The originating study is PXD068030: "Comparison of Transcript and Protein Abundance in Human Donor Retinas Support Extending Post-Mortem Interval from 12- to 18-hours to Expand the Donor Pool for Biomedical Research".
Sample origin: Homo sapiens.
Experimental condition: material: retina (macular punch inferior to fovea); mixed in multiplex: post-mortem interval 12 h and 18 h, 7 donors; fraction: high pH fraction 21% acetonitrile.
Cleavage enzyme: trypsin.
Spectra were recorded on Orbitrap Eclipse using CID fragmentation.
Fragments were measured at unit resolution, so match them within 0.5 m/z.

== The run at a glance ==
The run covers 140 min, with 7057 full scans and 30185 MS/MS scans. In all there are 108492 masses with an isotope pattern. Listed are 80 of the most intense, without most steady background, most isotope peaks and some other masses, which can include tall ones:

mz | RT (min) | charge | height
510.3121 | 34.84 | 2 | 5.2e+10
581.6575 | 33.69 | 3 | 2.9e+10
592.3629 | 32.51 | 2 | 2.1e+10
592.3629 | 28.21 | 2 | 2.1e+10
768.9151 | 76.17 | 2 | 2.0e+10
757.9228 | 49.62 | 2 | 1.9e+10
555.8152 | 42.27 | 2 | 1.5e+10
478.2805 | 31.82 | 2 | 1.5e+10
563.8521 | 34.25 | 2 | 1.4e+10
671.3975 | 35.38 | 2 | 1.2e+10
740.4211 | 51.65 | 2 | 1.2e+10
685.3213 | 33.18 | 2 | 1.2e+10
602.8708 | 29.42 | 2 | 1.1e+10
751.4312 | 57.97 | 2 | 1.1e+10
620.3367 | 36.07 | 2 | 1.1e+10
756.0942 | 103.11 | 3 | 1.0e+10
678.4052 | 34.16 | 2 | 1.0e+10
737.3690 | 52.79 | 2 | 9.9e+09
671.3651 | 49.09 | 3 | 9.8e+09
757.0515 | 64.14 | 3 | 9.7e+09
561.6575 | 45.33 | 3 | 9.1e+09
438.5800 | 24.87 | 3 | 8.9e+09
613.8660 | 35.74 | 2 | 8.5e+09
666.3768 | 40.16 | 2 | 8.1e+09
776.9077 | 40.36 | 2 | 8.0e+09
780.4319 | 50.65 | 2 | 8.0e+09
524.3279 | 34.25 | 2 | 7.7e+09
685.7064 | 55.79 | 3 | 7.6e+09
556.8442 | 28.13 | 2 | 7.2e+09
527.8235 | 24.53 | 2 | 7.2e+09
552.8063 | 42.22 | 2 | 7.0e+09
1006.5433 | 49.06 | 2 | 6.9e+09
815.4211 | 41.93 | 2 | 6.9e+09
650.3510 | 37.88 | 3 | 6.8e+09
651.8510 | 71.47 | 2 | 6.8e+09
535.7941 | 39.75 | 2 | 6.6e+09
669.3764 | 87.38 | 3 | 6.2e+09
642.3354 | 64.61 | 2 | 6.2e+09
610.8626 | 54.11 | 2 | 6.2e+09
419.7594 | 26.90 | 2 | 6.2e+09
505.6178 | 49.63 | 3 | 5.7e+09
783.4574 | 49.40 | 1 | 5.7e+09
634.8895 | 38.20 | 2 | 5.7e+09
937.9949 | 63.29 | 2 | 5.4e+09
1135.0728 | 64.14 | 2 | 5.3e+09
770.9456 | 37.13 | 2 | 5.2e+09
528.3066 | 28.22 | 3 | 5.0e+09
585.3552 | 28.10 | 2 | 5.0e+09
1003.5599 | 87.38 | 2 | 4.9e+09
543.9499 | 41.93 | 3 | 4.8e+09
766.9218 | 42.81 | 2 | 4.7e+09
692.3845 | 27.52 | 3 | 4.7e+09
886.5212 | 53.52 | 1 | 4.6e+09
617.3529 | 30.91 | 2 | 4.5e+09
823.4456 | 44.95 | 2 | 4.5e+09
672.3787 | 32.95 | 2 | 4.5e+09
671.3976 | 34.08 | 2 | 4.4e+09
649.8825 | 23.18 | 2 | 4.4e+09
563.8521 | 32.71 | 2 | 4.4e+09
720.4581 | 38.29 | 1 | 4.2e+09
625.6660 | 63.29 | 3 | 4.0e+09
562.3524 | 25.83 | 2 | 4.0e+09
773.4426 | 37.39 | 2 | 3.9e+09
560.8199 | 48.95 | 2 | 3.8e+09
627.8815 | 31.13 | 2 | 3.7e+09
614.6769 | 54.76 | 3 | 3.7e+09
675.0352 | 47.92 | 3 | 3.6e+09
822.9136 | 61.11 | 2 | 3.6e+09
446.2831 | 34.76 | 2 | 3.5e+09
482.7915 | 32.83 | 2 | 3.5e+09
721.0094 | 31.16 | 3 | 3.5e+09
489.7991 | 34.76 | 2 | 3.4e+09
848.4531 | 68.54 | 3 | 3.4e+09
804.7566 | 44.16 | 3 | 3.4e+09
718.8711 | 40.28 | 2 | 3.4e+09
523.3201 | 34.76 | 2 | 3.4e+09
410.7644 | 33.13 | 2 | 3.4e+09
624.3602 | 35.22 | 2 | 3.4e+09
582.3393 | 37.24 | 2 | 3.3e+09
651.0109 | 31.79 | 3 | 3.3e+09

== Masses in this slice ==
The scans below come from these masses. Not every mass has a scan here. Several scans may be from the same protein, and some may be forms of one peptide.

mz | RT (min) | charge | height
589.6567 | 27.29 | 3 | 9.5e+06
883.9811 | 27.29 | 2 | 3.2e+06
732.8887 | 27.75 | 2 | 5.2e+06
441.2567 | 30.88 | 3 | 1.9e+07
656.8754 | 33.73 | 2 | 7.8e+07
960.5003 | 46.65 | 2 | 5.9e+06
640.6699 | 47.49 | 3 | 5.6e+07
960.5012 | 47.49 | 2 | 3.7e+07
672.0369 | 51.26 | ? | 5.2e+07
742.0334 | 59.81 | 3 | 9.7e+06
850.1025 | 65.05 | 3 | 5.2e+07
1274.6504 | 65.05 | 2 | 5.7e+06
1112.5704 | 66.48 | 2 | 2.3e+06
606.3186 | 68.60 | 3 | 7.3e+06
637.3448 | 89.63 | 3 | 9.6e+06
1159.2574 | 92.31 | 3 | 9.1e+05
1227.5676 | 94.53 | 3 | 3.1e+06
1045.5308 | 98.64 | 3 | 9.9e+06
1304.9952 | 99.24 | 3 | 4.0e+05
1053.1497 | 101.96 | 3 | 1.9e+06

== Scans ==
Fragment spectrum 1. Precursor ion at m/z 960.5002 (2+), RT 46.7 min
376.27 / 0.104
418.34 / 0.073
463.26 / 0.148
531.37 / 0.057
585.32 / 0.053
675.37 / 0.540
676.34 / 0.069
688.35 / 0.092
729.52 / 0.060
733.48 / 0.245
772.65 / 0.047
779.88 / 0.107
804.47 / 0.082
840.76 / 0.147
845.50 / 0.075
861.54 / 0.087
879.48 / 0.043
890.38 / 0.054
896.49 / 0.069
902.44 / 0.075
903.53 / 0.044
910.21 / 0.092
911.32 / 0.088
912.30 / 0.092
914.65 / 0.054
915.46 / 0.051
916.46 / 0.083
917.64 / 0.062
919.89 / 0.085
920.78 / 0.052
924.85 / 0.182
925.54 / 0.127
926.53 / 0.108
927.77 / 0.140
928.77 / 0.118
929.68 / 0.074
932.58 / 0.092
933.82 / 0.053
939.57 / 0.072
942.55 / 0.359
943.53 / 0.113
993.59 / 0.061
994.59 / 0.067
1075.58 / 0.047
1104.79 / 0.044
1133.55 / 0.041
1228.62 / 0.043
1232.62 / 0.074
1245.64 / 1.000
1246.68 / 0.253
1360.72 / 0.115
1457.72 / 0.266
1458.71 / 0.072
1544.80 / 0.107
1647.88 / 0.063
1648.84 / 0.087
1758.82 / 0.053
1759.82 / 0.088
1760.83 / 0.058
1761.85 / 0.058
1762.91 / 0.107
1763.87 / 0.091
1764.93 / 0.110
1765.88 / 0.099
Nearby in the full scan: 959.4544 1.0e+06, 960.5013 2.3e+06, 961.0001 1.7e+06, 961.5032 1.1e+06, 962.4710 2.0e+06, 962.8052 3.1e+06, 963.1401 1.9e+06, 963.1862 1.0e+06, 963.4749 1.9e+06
Leading candidate: (+304.21)-ASPDGLC(+57.02)QVSLQQGR
How sure: high
Other candidates: none close
Ion assignments:
mz,ion
1245.64,y11
675.37,b4
1457.72,y13
1246.68,y11 isotope
463.26,b2
1360.72,y12
1544.80,y14
376.27,b1
688.35,y6
845.50,b6
1232.62,b9
1458.71,y13 isotope
676.34,b4 isotope
729.52,y13++
1075.58,y9
1228.62,y11-NH3
1133.55,b8

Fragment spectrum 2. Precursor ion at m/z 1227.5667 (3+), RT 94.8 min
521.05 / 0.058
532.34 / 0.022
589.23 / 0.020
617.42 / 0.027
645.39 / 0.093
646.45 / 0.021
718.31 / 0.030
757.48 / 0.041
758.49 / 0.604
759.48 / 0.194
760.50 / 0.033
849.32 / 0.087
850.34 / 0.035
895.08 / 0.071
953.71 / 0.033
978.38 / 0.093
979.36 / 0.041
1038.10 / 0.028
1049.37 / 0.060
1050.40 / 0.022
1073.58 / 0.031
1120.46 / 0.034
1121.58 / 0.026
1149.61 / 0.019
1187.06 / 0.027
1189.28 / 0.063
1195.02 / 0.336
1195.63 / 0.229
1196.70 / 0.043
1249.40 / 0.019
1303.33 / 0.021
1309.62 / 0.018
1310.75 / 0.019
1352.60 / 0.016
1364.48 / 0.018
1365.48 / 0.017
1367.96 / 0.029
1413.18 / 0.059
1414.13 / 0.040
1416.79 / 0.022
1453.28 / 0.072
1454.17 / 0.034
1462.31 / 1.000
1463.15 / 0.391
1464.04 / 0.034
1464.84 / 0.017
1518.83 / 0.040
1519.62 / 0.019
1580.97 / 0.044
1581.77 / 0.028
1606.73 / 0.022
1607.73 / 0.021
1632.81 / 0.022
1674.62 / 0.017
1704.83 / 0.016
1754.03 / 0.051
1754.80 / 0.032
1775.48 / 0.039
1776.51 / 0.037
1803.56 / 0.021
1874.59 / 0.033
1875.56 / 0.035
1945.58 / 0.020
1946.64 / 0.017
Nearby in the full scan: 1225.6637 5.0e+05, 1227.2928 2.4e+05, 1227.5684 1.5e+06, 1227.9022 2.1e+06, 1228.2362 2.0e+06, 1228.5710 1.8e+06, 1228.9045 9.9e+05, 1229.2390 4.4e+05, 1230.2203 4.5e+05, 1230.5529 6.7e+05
Leading candidate: (+304.21)-LGGLLPPGGEGGPEATVVS(+79.97)DEDEAAEMEDEAVR
How sure: fairly high
Other candidates: none close
Ion assignments:
mz,ion
1462.31,y28++
758.49,b5
1195.02,p-H3PO4+++
1195.63,b10
759.48,b5 isotope
645.39,b4
978.38,y8
849.32,y7
895.08,b17-H2O++
1049.37,y9
1413.18,y28-H3PO4++
1196.70,b10 isotope
979.36,y8 isotope
1775.48,y15
1776.51,y15 isotope
850.34,y7 isotope
1875.56,y16 isotope
1120.46,y10
953.71,b18++
1874.59,y16
1073.58,y19++
718.31,y6
1038.10,y18++
617.42,a4
1121.58,y10 isotope
532.34,b3
1606.73,b15
1050.40,y9 isotope
1416.79,b26++
1607.73,b15 isotope
646.45,b4 isotope
1303.33,b25-H3PO4++
589.23,y5
1310.75,b12 isotope
1309.62,b12

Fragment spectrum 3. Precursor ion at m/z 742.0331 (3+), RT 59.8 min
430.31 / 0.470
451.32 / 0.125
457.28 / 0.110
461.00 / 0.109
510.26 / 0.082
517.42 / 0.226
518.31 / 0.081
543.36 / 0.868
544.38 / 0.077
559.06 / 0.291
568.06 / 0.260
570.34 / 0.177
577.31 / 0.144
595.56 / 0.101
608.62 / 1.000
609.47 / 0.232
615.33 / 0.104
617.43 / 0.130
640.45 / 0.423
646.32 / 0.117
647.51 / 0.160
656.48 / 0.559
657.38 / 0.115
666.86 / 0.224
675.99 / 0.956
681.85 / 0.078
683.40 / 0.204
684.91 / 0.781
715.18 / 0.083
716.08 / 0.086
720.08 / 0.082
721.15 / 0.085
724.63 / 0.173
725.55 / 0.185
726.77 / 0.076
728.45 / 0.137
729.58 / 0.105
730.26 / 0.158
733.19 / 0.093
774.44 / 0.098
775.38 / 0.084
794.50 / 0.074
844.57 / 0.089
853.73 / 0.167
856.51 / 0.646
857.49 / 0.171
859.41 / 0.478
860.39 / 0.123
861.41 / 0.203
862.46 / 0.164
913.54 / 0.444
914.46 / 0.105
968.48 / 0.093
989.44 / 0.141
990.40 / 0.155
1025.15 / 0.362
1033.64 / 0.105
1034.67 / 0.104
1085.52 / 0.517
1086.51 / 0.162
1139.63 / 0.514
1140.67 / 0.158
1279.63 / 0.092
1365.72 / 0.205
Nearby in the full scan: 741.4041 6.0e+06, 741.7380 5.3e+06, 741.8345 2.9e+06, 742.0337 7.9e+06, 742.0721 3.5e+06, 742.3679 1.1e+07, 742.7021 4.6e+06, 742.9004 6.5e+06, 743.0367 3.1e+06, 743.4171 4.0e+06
Leading candidate: (+304.21)-FYLQGPEPEPGQGTEDR
How sure: fairly high
Other candidates: none close
Ion assignments:
mz,ion
675.99,y13-H2O++
543.36,y10++
684.91,y13++
856.51,b4
656.48,y12++
1085.52,y10
1139.63,b7
859.41,y8
430.31,y8++
913.54,b5
1365.72,b9
683.40,b9++
857.49,b4 isotope
1086.51,y10 isotope
1140.67,b7 isotope
577.31,y5
728.45,b3
860.39,y8 isotope
914.46,b5 isotope
615.33,b2

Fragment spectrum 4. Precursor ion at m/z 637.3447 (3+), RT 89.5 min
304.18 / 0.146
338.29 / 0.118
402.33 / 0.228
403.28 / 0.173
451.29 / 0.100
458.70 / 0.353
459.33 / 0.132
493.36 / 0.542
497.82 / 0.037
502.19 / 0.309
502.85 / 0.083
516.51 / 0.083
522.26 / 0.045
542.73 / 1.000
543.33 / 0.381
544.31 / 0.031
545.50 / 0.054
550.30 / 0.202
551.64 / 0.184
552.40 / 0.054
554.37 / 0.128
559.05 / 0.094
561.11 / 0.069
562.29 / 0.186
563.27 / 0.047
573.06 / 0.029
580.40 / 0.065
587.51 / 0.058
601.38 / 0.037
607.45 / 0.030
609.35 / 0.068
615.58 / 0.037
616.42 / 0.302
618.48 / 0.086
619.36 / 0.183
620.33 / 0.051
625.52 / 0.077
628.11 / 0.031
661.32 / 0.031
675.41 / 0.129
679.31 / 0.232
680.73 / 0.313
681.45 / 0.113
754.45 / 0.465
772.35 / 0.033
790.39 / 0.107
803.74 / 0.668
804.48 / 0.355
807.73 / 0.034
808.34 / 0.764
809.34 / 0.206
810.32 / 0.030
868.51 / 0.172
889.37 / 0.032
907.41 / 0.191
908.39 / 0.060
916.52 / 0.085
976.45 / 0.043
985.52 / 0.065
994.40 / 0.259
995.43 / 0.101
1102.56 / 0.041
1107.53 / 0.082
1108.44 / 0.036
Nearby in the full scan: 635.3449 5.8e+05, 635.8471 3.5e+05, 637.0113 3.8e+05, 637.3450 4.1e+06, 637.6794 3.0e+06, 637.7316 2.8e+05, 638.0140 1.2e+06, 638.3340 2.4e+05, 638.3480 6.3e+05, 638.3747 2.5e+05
Leading candidate: (+304.21)-ADALQLSVEEFVER
How sure: high
Other candidates: none close
Ion assignments:
mz,ion
542.73,b8-H2O++
808.34,y6
803.74,b12++
493.36,b7-H2O++
754.45,b11++
680.73,b10++
502.19,b7++
616.42,b9++
994.40,y8
679.31,y5
402.33,b5++
809.34,y6 isotope
550.30,y4
907.41,y7
562.29,b3
868.51,b13++
304.18,y2
675.41,b4
554.37,y9++
338.29,b4++
790.39,y6-H2O
995.43,y8 isotope
618.48,y10++
916.52,b6
1107.53,y9
609.35,y10-H2O++
985.52,b7-H2O
908.39,y7 isotope
563.27,b3 isotope
976.45,y8-H2O
1102.56,b8
497.82,y8++
1108.44,y9 isotope
661.32,y5-H2O
607.45,b9-H2O++

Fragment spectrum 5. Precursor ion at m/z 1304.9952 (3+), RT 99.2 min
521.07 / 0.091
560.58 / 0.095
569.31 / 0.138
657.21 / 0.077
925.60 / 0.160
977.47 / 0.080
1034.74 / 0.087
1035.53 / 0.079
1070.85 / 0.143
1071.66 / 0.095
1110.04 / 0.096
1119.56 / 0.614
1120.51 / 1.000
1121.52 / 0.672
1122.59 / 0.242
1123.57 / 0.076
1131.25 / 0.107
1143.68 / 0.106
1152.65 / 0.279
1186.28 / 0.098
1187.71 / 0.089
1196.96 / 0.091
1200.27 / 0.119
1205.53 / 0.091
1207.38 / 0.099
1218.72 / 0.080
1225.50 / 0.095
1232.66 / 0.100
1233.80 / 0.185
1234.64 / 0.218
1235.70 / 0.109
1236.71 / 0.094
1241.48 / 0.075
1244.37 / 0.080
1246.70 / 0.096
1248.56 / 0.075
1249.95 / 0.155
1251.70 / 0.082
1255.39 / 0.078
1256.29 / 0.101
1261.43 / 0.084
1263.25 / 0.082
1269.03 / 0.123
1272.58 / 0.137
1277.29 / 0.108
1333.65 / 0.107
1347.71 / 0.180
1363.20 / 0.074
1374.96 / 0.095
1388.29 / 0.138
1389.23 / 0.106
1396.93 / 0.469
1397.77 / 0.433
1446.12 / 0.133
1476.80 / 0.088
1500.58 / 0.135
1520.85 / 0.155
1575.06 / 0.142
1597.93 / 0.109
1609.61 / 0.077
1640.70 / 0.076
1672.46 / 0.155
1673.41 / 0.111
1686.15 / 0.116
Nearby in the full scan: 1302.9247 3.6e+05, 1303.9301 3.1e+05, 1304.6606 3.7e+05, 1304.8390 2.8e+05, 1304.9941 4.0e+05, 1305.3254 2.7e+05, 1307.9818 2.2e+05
Leading candidate: (+304.21)-ATVYSVEQDN(+0.98)DLELADAYYLGGVPPDQLPPSLR at M+2
How sure: low
Other candidates: (+304.21)-ATVYSVEQ(+0.98)DNDLELADAYYLGGVPPDQLPPSLR at M+2 - very low
Ion assignments, taking the likeliest candidate:
mz,ion
1119.56,y10
1396.93,b23++
1233.80,b19++
925.60,y8 or b6
1070.85,b17++
569.31,y5
560.58,y10++
1218.72,y11
1640.70,b12
1241.48,y23-H2O++

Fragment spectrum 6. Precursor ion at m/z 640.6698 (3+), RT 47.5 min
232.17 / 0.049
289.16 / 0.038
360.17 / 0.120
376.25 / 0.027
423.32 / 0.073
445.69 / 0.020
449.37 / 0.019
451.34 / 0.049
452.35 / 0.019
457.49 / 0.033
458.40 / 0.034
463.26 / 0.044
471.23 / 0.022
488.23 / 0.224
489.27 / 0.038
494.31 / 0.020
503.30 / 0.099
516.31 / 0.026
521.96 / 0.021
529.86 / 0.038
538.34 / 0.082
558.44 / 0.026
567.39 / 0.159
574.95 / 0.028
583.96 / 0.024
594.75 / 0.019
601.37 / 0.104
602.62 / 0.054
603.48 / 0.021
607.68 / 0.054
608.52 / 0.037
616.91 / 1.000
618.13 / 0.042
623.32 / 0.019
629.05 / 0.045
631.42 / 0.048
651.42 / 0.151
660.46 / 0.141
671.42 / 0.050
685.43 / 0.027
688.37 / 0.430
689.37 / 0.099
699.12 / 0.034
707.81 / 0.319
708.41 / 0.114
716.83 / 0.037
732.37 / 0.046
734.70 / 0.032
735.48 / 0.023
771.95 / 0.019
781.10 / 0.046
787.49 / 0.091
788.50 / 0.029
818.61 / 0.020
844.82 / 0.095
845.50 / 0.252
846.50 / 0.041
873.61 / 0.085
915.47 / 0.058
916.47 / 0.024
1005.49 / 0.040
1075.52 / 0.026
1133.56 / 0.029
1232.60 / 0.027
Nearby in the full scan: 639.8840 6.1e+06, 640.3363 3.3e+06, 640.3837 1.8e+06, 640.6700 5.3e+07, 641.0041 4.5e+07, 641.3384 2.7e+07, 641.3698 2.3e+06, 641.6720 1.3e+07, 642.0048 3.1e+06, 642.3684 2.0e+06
Same neutral mass as scan 1, in a different charge state. The peaks in common include that scan's b1, b2, b6, b8, b9, y6 and y9.
Leading candidate: (+304.21)-ASPDGLC(+57.02)QVSLQQGR
How sure: high
Other candidates: none close
Ion assignments:
mz,ion
616.91,b9++
688.37,y6
707.81,b11-H2O++
845.50,b6
488.23,y4
567.39,b8++
651.42,b10-H2O++
660.46,b10++
360.17,y3
601.37,y5
503.30,b7++
689.37,y6 isotope
844.82,b13++
787.49,y7
873.61,b14++
538.34,y9++
915.47,y8
671.42,y6-NH3
232.17,y2
781.10,b12++
732.37,b5
463.26,b2
846.50,b6 isotope
1005.49,b7
489.27,y4 isotope
458.40,y8++
788.50,y7 isotope
1133.56,b8
1232.60,b9
376.25,b1
1075.52,y9
916.47,y8 isotope
471.23,y4-NH3

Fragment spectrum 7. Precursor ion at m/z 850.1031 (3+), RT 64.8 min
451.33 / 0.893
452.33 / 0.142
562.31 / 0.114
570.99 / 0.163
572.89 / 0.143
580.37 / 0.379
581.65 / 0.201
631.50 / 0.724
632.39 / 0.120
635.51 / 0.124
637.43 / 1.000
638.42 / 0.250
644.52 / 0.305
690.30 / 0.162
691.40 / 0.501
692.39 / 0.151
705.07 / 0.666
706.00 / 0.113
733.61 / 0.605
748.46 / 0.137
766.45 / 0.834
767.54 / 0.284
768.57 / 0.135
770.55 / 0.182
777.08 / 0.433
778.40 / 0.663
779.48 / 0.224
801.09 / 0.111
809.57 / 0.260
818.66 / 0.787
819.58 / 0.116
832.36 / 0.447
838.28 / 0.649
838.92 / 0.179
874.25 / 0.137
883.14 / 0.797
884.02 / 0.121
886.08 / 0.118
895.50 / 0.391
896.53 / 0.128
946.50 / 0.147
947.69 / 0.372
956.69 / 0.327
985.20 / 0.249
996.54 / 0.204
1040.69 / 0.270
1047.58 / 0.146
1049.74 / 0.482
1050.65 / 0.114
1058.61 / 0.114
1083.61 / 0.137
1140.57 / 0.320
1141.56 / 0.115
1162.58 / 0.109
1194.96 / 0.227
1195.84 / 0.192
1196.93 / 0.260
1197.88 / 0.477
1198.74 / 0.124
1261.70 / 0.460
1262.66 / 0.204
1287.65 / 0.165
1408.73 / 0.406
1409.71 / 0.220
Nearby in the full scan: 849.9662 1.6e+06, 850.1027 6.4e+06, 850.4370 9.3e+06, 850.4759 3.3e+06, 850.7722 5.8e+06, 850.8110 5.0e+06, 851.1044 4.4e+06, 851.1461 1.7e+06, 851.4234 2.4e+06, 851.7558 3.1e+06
Leading candidate: (+304.21)-GSLESPATDVFGSTEEGEK(+304.21)
How sure: high
Other candidates: none close
Ion assignments:
mz,ion
637.43,y3
451.33,y1
766.45,y4
883.14,b15-H2O++
818.66,b14-H2O++
631.50,b10++
705.07,b11++
778.40,b5
733.61,b12++
691.40,b4
1049.74,b18++
1261.70,b10
777.08,b13++
1408.73,b11
895.50,y5
580.37,y2
947.69,b16-H2O++
956.69,b16++
1140.57,y8
644.52,y9++
767.54,y4 isotope
1040.69,b18-H2O++
638.42,y3 isotope
985.20,b17++ or y16-H2O++
779.48,b5 isotope
1409.71,b11 isotope
1262.66,b10 isotope
996.54,y6
1287.65,y9
570.99,y8++
692.39,b4 isotope
946.50,b7
1047.58,b8
572.89,b9-H2O++
452.33,y1 isotope
748.46,y4-H2O
1083.61,y7
896.53,y5 isotope
635.51,y9-H2O++
886.08,y14++
1141.56,y8 isotope
562.31,b3 or y2-H2O
1162.58,b9

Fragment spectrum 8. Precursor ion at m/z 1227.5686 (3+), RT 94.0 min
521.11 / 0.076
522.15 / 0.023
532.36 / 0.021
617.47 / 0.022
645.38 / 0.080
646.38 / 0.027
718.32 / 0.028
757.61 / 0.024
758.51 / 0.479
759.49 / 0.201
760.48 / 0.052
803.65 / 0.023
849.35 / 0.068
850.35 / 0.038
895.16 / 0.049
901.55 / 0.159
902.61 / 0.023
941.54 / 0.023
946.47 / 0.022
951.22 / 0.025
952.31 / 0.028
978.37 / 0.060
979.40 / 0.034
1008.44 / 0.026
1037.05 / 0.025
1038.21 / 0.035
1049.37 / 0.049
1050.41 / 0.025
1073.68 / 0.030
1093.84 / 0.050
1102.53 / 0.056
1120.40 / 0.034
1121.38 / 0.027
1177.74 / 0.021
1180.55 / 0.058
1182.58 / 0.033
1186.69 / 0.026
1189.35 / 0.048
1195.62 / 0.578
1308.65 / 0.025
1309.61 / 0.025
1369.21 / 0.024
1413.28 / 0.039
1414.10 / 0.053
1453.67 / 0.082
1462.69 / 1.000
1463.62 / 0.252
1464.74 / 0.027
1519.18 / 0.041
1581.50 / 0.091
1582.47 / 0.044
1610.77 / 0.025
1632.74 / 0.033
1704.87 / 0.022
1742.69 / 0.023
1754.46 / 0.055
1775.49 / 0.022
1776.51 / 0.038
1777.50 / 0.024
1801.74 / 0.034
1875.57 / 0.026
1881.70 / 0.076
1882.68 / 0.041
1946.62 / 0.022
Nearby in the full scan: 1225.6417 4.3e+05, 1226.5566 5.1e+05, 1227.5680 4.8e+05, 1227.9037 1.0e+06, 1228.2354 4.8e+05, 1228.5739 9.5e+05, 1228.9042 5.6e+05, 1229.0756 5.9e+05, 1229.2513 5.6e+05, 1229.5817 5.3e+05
The same precursor as scan 2. Recurring here: that scan's b5, b10, y6, y7, y8, y9, y10 and y15.
Leading candidate: (+304.21)-LGGLLPPGGEGGPEATVVS(+79.97)DEDEAAEMEDEAVR
How sure: medium
Other candidates: (+304.21)-LGGLLPPGGEGGPEAT(+79.97)VVSDEDEAAEMEDEAVR - very low
Positional isomers that this scan does not fully resolve.
Ion assignments, taking the likeliest candidate:
mz,ion
1195.62,b10
758.51,b5
759.49,b5 isotope
645.38,b4
849.35,y7
978.37,y8
1102.53,y10-H2O
1049.37,y9
850.35,y7 isotope
1120.40,y10
979.40,y8 isotope
718.32,y6
1121.38,y10 isotope
646.38,b4 isotope
1186.69,y21++
1050.41,y9 isotope
1037.05,b19++
1704.87,b32-H3PO4++
1775.49,y15
532.36,b3

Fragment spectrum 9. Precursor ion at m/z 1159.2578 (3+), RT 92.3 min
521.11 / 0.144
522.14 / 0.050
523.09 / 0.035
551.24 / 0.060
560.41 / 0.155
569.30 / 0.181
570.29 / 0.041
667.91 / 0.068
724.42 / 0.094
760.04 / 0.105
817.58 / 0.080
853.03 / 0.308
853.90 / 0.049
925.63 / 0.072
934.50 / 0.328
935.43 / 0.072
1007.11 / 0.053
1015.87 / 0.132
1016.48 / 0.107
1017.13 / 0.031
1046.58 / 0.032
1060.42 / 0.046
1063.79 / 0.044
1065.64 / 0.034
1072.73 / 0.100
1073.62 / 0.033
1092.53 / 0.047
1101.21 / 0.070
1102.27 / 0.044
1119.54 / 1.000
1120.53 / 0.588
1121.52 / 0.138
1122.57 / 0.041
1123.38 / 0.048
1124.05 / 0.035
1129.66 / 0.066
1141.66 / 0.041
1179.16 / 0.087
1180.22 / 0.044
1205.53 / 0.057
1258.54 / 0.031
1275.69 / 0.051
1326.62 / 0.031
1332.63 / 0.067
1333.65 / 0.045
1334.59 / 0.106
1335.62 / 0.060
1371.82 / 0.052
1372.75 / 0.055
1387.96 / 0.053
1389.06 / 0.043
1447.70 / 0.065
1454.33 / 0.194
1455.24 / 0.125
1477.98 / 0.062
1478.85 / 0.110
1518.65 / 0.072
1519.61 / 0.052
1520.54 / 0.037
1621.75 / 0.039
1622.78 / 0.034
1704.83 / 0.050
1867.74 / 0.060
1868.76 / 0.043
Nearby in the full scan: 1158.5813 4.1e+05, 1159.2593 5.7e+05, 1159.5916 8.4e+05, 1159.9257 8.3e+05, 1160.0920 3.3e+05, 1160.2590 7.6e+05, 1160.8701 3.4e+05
Leading candidate: (+304.21)-SVEQDNDLELADAYYLGGVPPDQLPPSLR
How sure: fairly high
Other candidates: none close
Ion assignments:
mz,ion
1119.54,y10
1120.53,y10 isotope
934.50,b14++
853.03,b13++
1454.33,b24++
569.30,y5
560.41,y10++
1015.87,b15++
1334.59,b9
760.04,b11++
1072.73,b16++
724.42,b10++
1179.16,b19++
1518.65,b11
1101.21,b17++
1332.63,y13
1129.66,b18++
1447.70,b10
551.24,y5-H2O
1867.74,b14
1335.62,b9 isotope
1205.53,b8
1519.61,b11 isotope
1275.69,y12
1704.83,b13
1092.53,b7
1868.76,b14 isotope
570.29,y5 isotope

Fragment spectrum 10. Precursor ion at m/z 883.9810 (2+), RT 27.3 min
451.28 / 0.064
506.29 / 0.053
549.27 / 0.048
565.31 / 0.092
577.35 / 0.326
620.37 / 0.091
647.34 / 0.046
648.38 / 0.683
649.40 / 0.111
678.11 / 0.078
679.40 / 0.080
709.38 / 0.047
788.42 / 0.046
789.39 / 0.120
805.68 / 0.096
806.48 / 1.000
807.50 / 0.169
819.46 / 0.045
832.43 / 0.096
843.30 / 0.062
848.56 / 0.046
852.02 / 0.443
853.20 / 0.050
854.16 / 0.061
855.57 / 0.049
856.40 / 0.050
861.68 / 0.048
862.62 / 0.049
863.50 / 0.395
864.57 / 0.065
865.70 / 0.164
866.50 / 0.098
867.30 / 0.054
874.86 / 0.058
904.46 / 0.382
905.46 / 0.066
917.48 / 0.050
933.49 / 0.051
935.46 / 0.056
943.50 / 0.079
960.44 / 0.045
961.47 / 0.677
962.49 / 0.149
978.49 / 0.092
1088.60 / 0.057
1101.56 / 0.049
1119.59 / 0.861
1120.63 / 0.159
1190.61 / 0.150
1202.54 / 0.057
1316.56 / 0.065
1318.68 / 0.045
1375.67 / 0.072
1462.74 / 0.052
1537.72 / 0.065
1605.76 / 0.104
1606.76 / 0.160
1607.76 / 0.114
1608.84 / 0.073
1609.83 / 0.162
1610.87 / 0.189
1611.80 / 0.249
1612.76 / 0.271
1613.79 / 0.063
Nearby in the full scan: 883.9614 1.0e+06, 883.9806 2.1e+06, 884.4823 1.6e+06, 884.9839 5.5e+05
Leading candidate: (+304.21)-SGGAAPSEPGSGGK(+304.21)
How sure: high
Other candidates: none close
Ion assignments:
mz,ion
806.48,y6
1119.59,y9
648.38,b5
961.47,b8
577.35,b4
807.50,y6 isotope
1120.63,y9 isotope
1190.61,y10
962.49,b8 isotope
789.39,y6-NH3
649.40,b5 isotope
832.43,b7
565.31,y3
620.37,a5
943.50,b8-H2O
1375.67,y13
1316.56,b13
451.28,y1
1202.54,b11
935.46,y7
506.29,b3
933.49,a8
917.48,y7-H2O
1101.56,y9-H2O
549.27,a4
709.38,y5
788.42,y6-H2O
1318.68,y12

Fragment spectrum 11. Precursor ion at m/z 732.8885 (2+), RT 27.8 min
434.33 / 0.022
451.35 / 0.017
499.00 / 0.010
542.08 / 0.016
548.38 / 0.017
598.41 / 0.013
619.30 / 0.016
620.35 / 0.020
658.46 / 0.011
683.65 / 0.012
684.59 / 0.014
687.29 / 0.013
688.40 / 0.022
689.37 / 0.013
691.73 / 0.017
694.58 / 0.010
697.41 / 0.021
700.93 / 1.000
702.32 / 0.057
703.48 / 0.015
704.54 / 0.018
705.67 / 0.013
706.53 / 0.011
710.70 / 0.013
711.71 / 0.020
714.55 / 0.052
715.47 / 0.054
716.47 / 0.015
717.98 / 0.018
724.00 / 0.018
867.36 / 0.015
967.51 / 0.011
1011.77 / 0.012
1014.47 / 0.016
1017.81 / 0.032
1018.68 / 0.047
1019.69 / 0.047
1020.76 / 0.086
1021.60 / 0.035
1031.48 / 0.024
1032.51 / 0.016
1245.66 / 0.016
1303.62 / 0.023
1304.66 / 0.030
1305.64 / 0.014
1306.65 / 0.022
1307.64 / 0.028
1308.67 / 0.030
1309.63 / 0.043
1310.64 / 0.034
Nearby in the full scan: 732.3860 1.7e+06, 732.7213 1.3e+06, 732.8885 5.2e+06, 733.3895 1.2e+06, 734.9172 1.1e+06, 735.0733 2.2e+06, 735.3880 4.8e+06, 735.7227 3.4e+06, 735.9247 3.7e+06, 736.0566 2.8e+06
Leading candidate: (+304.21)-ESSC(+57.02)VM(+15.99)K(+304.21)
How sure: fairly high
Other candidates: none close
Ion assignments:
mz,ion
1031.48,y6
697.41,y3
1032.51,y6 isotope

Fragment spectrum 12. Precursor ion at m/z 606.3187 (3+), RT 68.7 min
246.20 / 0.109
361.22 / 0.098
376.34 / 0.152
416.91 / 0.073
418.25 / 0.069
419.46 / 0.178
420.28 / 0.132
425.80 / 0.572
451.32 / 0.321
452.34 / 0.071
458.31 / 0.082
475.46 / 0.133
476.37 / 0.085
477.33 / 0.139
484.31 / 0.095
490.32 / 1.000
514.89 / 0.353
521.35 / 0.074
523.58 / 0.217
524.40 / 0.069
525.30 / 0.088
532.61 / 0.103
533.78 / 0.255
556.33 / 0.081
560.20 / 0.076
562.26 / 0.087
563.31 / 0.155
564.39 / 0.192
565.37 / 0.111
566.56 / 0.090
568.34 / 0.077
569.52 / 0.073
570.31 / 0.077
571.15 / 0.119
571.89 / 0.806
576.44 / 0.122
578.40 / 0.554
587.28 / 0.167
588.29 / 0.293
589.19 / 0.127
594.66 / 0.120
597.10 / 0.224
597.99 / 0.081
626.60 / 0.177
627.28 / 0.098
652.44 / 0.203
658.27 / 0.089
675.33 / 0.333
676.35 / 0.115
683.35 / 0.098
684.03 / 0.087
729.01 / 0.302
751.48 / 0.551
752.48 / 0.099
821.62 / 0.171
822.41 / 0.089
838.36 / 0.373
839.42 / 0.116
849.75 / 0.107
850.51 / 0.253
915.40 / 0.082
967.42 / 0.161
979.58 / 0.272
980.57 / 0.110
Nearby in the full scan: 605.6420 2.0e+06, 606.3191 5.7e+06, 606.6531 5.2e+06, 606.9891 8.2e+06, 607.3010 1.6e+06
Leading candidate: (+304.21)-YALVVEYANEDAR
How sure: high
Other candidates: none close
Ion assignments:
mz,ion
490.32,y4 or b6++
571.89,b7++
425.80,b5++
751.48,b4
838.36,y7
675.33,y6 or y12++
729.01,b10++
979.58,b6
533.78,y9++
850.51,b5
652.44,b3
587.28,y5-NH3
967.42,y8
839.42,y7 isotope
980.57,b6 isotope
246.20,y2
752.48,b4 isotope
361.22,y3
484.31,y8++
658.27,y6-NH3
521.35,b2-H2O

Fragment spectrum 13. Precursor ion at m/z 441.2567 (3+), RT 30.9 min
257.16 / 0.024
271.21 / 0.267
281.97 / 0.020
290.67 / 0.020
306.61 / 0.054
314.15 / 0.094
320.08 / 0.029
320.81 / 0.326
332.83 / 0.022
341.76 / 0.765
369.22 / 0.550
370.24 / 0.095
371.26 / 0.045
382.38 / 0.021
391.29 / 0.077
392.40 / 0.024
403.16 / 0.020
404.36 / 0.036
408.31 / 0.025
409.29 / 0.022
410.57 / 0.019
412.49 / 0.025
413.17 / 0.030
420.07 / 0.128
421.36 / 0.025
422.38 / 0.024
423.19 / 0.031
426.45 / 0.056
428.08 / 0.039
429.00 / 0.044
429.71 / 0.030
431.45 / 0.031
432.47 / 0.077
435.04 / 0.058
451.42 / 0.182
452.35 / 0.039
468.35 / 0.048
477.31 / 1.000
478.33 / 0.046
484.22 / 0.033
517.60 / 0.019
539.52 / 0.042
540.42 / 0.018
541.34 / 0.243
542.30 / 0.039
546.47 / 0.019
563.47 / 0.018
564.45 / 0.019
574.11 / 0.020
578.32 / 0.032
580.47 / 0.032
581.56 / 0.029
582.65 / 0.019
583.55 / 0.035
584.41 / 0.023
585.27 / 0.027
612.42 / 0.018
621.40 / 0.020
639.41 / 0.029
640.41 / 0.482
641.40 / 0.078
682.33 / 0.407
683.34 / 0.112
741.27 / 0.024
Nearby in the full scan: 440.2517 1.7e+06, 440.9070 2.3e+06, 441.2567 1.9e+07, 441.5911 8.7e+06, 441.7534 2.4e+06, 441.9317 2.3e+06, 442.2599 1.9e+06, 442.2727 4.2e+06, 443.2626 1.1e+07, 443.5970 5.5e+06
Leading candidate: (+304.21)-VHVPTDPPR
How sure: high
Other candidates: none close
Ion assignments:
mz,ion
477.31,b6++
341.76,y6++
369.22,y3
640.41,b3
682.33,y6
320.81,b3++
271.21,b2++
541.34,b2
420.07,b5++
683.34,y6 isotope
370.24,y3 isotope
641.40,b3 isotope
542.30,b2 isotope
404.36,b1
484.22,y4
585.27,y5

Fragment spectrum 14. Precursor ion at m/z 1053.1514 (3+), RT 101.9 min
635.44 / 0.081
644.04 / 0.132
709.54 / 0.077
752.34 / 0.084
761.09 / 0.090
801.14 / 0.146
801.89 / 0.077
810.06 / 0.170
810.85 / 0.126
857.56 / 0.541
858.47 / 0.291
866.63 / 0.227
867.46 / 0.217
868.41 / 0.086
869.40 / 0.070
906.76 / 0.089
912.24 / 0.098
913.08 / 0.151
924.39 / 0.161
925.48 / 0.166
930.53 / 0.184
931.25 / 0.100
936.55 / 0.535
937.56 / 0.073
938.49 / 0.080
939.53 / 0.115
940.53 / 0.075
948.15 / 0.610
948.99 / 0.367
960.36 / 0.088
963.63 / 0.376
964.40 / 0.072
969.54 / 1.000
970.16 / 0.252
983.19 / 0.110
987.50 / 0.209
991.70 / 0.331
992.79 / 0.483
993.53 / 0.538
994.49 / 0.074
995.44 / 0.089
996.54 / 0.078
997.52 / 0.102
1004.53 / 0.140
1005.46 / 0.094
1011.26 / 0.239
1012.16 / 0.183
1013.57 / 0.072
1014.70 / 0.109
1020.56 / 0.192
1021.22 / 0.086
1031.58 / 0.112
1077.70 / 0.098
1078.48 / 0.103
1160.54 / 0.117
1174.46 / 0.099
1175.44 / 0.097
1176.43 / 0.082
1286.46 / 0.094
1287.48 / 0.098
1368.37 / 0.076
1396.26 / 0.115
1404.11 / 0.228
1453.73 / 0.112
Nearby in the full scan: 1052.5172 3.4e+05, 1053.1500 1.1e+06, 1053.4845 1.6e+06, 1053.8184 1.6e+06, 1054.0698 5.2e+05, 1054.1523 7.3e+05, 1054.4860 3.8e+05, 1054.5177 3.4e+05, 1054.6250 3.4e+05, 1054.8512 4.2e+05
Leading candidate: (+304.21)-FEC(+57.02)TESEVMNSLYSGDPQDQLAVAY
How sure: low
Other candidates: none close
Ion assignments:
mz,ion
948.15,b13++
857.56,b12-H2O++
991.70,b14++
866.63,b12++
987.50,y9-NH3
1004.53,y9
1077.70,b16++
1286.46,b8
1005.46,y9 isotope
709.54,b9++
1368.37,b21++

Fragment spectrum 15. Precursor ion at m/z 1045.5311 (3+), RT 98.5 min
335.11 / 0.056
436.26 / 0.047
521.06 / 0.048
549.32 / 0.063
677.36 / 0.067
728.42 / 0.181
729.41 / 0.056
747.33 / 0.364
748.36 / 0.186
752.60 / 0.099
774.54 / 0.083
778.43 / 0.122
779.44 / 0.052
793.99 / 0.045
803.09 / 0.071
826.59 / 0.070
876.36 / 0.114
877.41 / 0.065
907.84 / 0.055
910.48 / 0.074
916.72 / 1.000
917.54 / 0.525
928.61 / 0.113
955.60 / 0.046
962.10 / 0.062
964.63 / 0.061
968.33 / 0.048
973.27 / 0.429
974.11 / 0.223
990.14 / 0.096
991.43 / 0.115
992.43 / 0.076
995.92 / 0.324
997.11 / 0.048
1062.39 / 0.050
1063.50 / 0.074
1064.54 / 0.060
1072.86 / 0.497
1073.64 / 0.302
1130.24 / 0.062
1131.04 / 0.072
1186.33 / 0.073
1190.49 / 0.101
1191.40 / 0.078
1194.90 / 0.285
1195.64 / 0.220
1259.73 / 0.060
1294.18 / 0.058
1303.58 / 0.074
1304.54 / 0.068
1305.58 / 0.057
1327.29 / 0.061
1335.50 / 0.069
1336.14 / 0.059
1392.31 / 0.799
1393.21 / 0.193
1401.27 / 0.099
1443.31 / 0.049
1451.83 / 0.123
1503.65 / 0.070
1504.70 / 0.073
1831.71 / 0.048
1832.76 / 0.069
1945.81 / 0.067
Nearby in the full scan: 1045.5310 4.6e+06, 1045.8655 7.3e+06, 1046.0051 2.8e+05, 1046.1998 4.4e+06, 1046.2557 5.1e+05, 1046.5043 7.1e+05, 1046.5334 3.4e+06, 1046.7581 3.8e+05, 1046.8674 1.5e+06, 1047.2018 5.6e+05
Leading candidate: (+304.21)-MIQTPDADLDVTNIIQADEPTTLTTN
How sure: high
Other candidates: none close
Ion assignments:
mz,ion
916.72,b14++
1072.86,b17++
973.27,b15++
747.33,y7
1194.90,b19++
748.36,y7 isotope
778.43,b4
991.43,y9
876.36,y8
1190.49,y11
752.60,b11++
1191.40,y11 isotope
992.43,y9 isotope
1063.50,b17-H2O++
1303.58,y12
1504.70,b11 isotope
1503.65,b11
1304.54,y12 isotope
677.36,b3
877.41,y8 isotope
1130.24,b18++
335.11,y3
779.44,b4 isotope
1062.39,y10
436.26,b1

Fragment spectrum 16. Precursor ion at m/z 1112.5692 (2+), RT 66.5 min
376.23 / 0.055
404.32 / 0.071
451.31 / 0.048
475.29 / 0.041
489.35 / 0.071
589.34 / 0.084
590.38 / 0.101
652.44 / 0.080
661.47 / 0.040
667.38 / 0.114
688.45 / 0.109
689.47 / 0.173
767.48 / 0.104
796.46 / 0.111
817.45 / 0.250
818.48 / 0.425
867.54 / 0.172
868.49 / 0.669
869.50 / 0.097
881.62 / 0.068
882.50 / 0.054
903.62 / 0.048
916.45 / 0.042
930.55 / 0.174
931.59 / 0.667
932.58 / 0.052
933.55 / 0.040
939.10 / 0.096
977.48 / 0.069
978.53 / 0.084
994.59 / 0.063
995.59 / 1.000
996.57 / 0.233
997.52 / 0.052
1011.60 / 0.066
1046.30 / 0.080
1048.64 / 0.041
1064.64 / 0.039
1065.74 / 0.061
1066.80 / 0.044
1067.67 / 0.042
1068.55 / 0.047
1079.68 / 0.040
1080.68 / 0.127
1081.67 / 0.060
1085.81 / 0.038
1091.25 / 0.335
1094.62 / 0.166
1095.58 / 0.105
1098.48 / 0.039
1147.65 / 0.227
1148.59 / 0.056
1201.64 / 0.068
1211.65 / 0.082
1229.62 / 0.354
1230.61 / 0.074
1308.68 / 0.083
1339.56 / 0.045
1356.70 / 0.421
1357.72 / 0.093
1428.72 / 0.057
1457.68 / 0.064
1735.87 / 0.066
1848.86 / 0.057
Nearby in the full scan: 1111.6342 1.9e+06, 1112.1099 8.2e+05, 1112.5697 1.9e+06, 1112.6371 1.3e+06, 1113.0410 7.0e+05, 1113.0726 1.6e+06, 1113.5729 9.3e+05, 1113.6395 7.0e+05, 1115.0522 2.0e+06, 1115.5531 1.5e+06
Leading candidate: (+304.21)-AIYDTPC(+47.98)IQAESEK(+304.21)
How sure: medium
Other candidates: none close
Ion assignments:
mz,ion
995.59,y6
868.49,b5
1356.70,y9
1229.62,b8
996.57,y6 isotope
867.54,y5
667.38,y3
796.46,y4
767.48,b4
869.50,b5 isotope
1357.72,b9
978.53,y6-NH3
1211.65,b8-H2O
652.44,b3
1230.61,b8 isotope
489.35,b2
977.48,y6-H2O
1201.64,a8
1735.87,y12
1457.68,y10
1428.72,b10
1848.86,y13
376.23,b1
451.31,y1
1098.48,b7-H2O

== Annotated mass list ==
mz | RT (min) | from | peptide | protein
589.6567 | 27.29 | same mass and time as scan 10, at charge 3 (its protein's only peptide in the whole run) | (+304.21)-SGGAAPSEPGSGGK(+304.21) | SYT7 (or a close relative) (rests on one peptide)
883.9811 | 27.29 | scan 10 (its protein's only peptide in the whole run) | (+304.21)-SGGAAPSEPGSGGK(+304.21) | SYT7 (or a close relative) (rests on one peptide)
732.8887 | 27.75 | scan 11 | (+304.21)-ESSC(+57.02)VM(+15.99)K(+304.21) | CACNA2D2
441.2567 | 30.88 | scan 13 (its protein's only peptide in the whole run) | (+304.21)-VHVPTDPPR | FBXW9 (rests on one peptide)
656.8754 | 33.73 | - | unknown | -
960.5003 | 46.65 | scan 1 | (+304.21)-ASPDGLC(+57.02)QVSLQQGR | LAMA5
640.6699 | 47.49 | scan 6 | (+304.21)-ASPDGLC(+57.02)QVSLQQGR | LAMA5
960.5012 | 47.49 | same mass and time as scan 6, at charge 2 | (+304.21)-ASPDGLC(+57.02)QVSLQQGR | LAMA5
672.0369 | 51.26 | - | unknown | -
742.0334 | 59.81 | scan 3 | (+304.21)-FYLQGPEPEPGQGTEDR | LAMA5
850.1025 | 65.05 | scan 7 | (+304.21)-GSLESPATDVFGSTEEGEK(+304.21) | PSMD12
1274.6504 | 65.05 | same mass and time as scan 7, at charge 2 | (+304.21)-GSLESPATDVFGSTEEGEK(+304.21) | PSMD12
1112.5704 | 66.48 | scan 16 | (+304.21)-AIYDTPC(+47.98)IQAESEK(+304.21) (uncertain) | PSMD12, if the peptide is right
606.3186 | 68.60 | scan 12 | (+304.21)-YALVVEYANEDAR | LAMA5
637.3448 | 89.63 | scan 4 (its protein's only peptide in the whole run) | (+304.21)-ADALQLSVEEFVER | JMJD6 (rests on one peptide)
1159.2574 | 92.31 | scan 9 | (+304.21)-SVEQDNDLELADAYYLGGVPPDQLPPSLR | LAMA5
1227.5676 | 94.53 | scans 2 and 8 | (+304.21)-LGGLLPPGGEGGPEATVVS(+79.97)DEDEAAEMEDEAVR | PLCD1
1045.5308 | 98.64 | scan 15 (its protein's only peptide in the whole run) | (+304.21)-MIQTPDADLDVTNIIQADEPTTLTTN | AIMP2 (rests on one peptide)
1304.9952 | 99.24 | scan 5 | (+304.21)-ATVYSVEQDN(+0.98)DLELADAYYLGGVPPDQLPPSLR at M+2 (uncertain) | LAMA5, if the peptide is right
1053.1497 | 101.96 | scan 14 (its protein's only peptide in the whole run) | (+304.21)-FEC(+57.02)TESEVMNSLYSGDPQDQLAVAY (uncertain) | PRKAA2, if the peptide is right (rests on one peptide)

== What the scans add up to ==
- Scans 1, 3, 6, 9 and 12: 4 peptides of Laminin subunit alpha-5 (LAMA5, O15230). These scans cover residues 1109-1121, 2764-2780, 3050-3078 and 3166-3180 of its 3695 residues. Scan 5 may belong here too.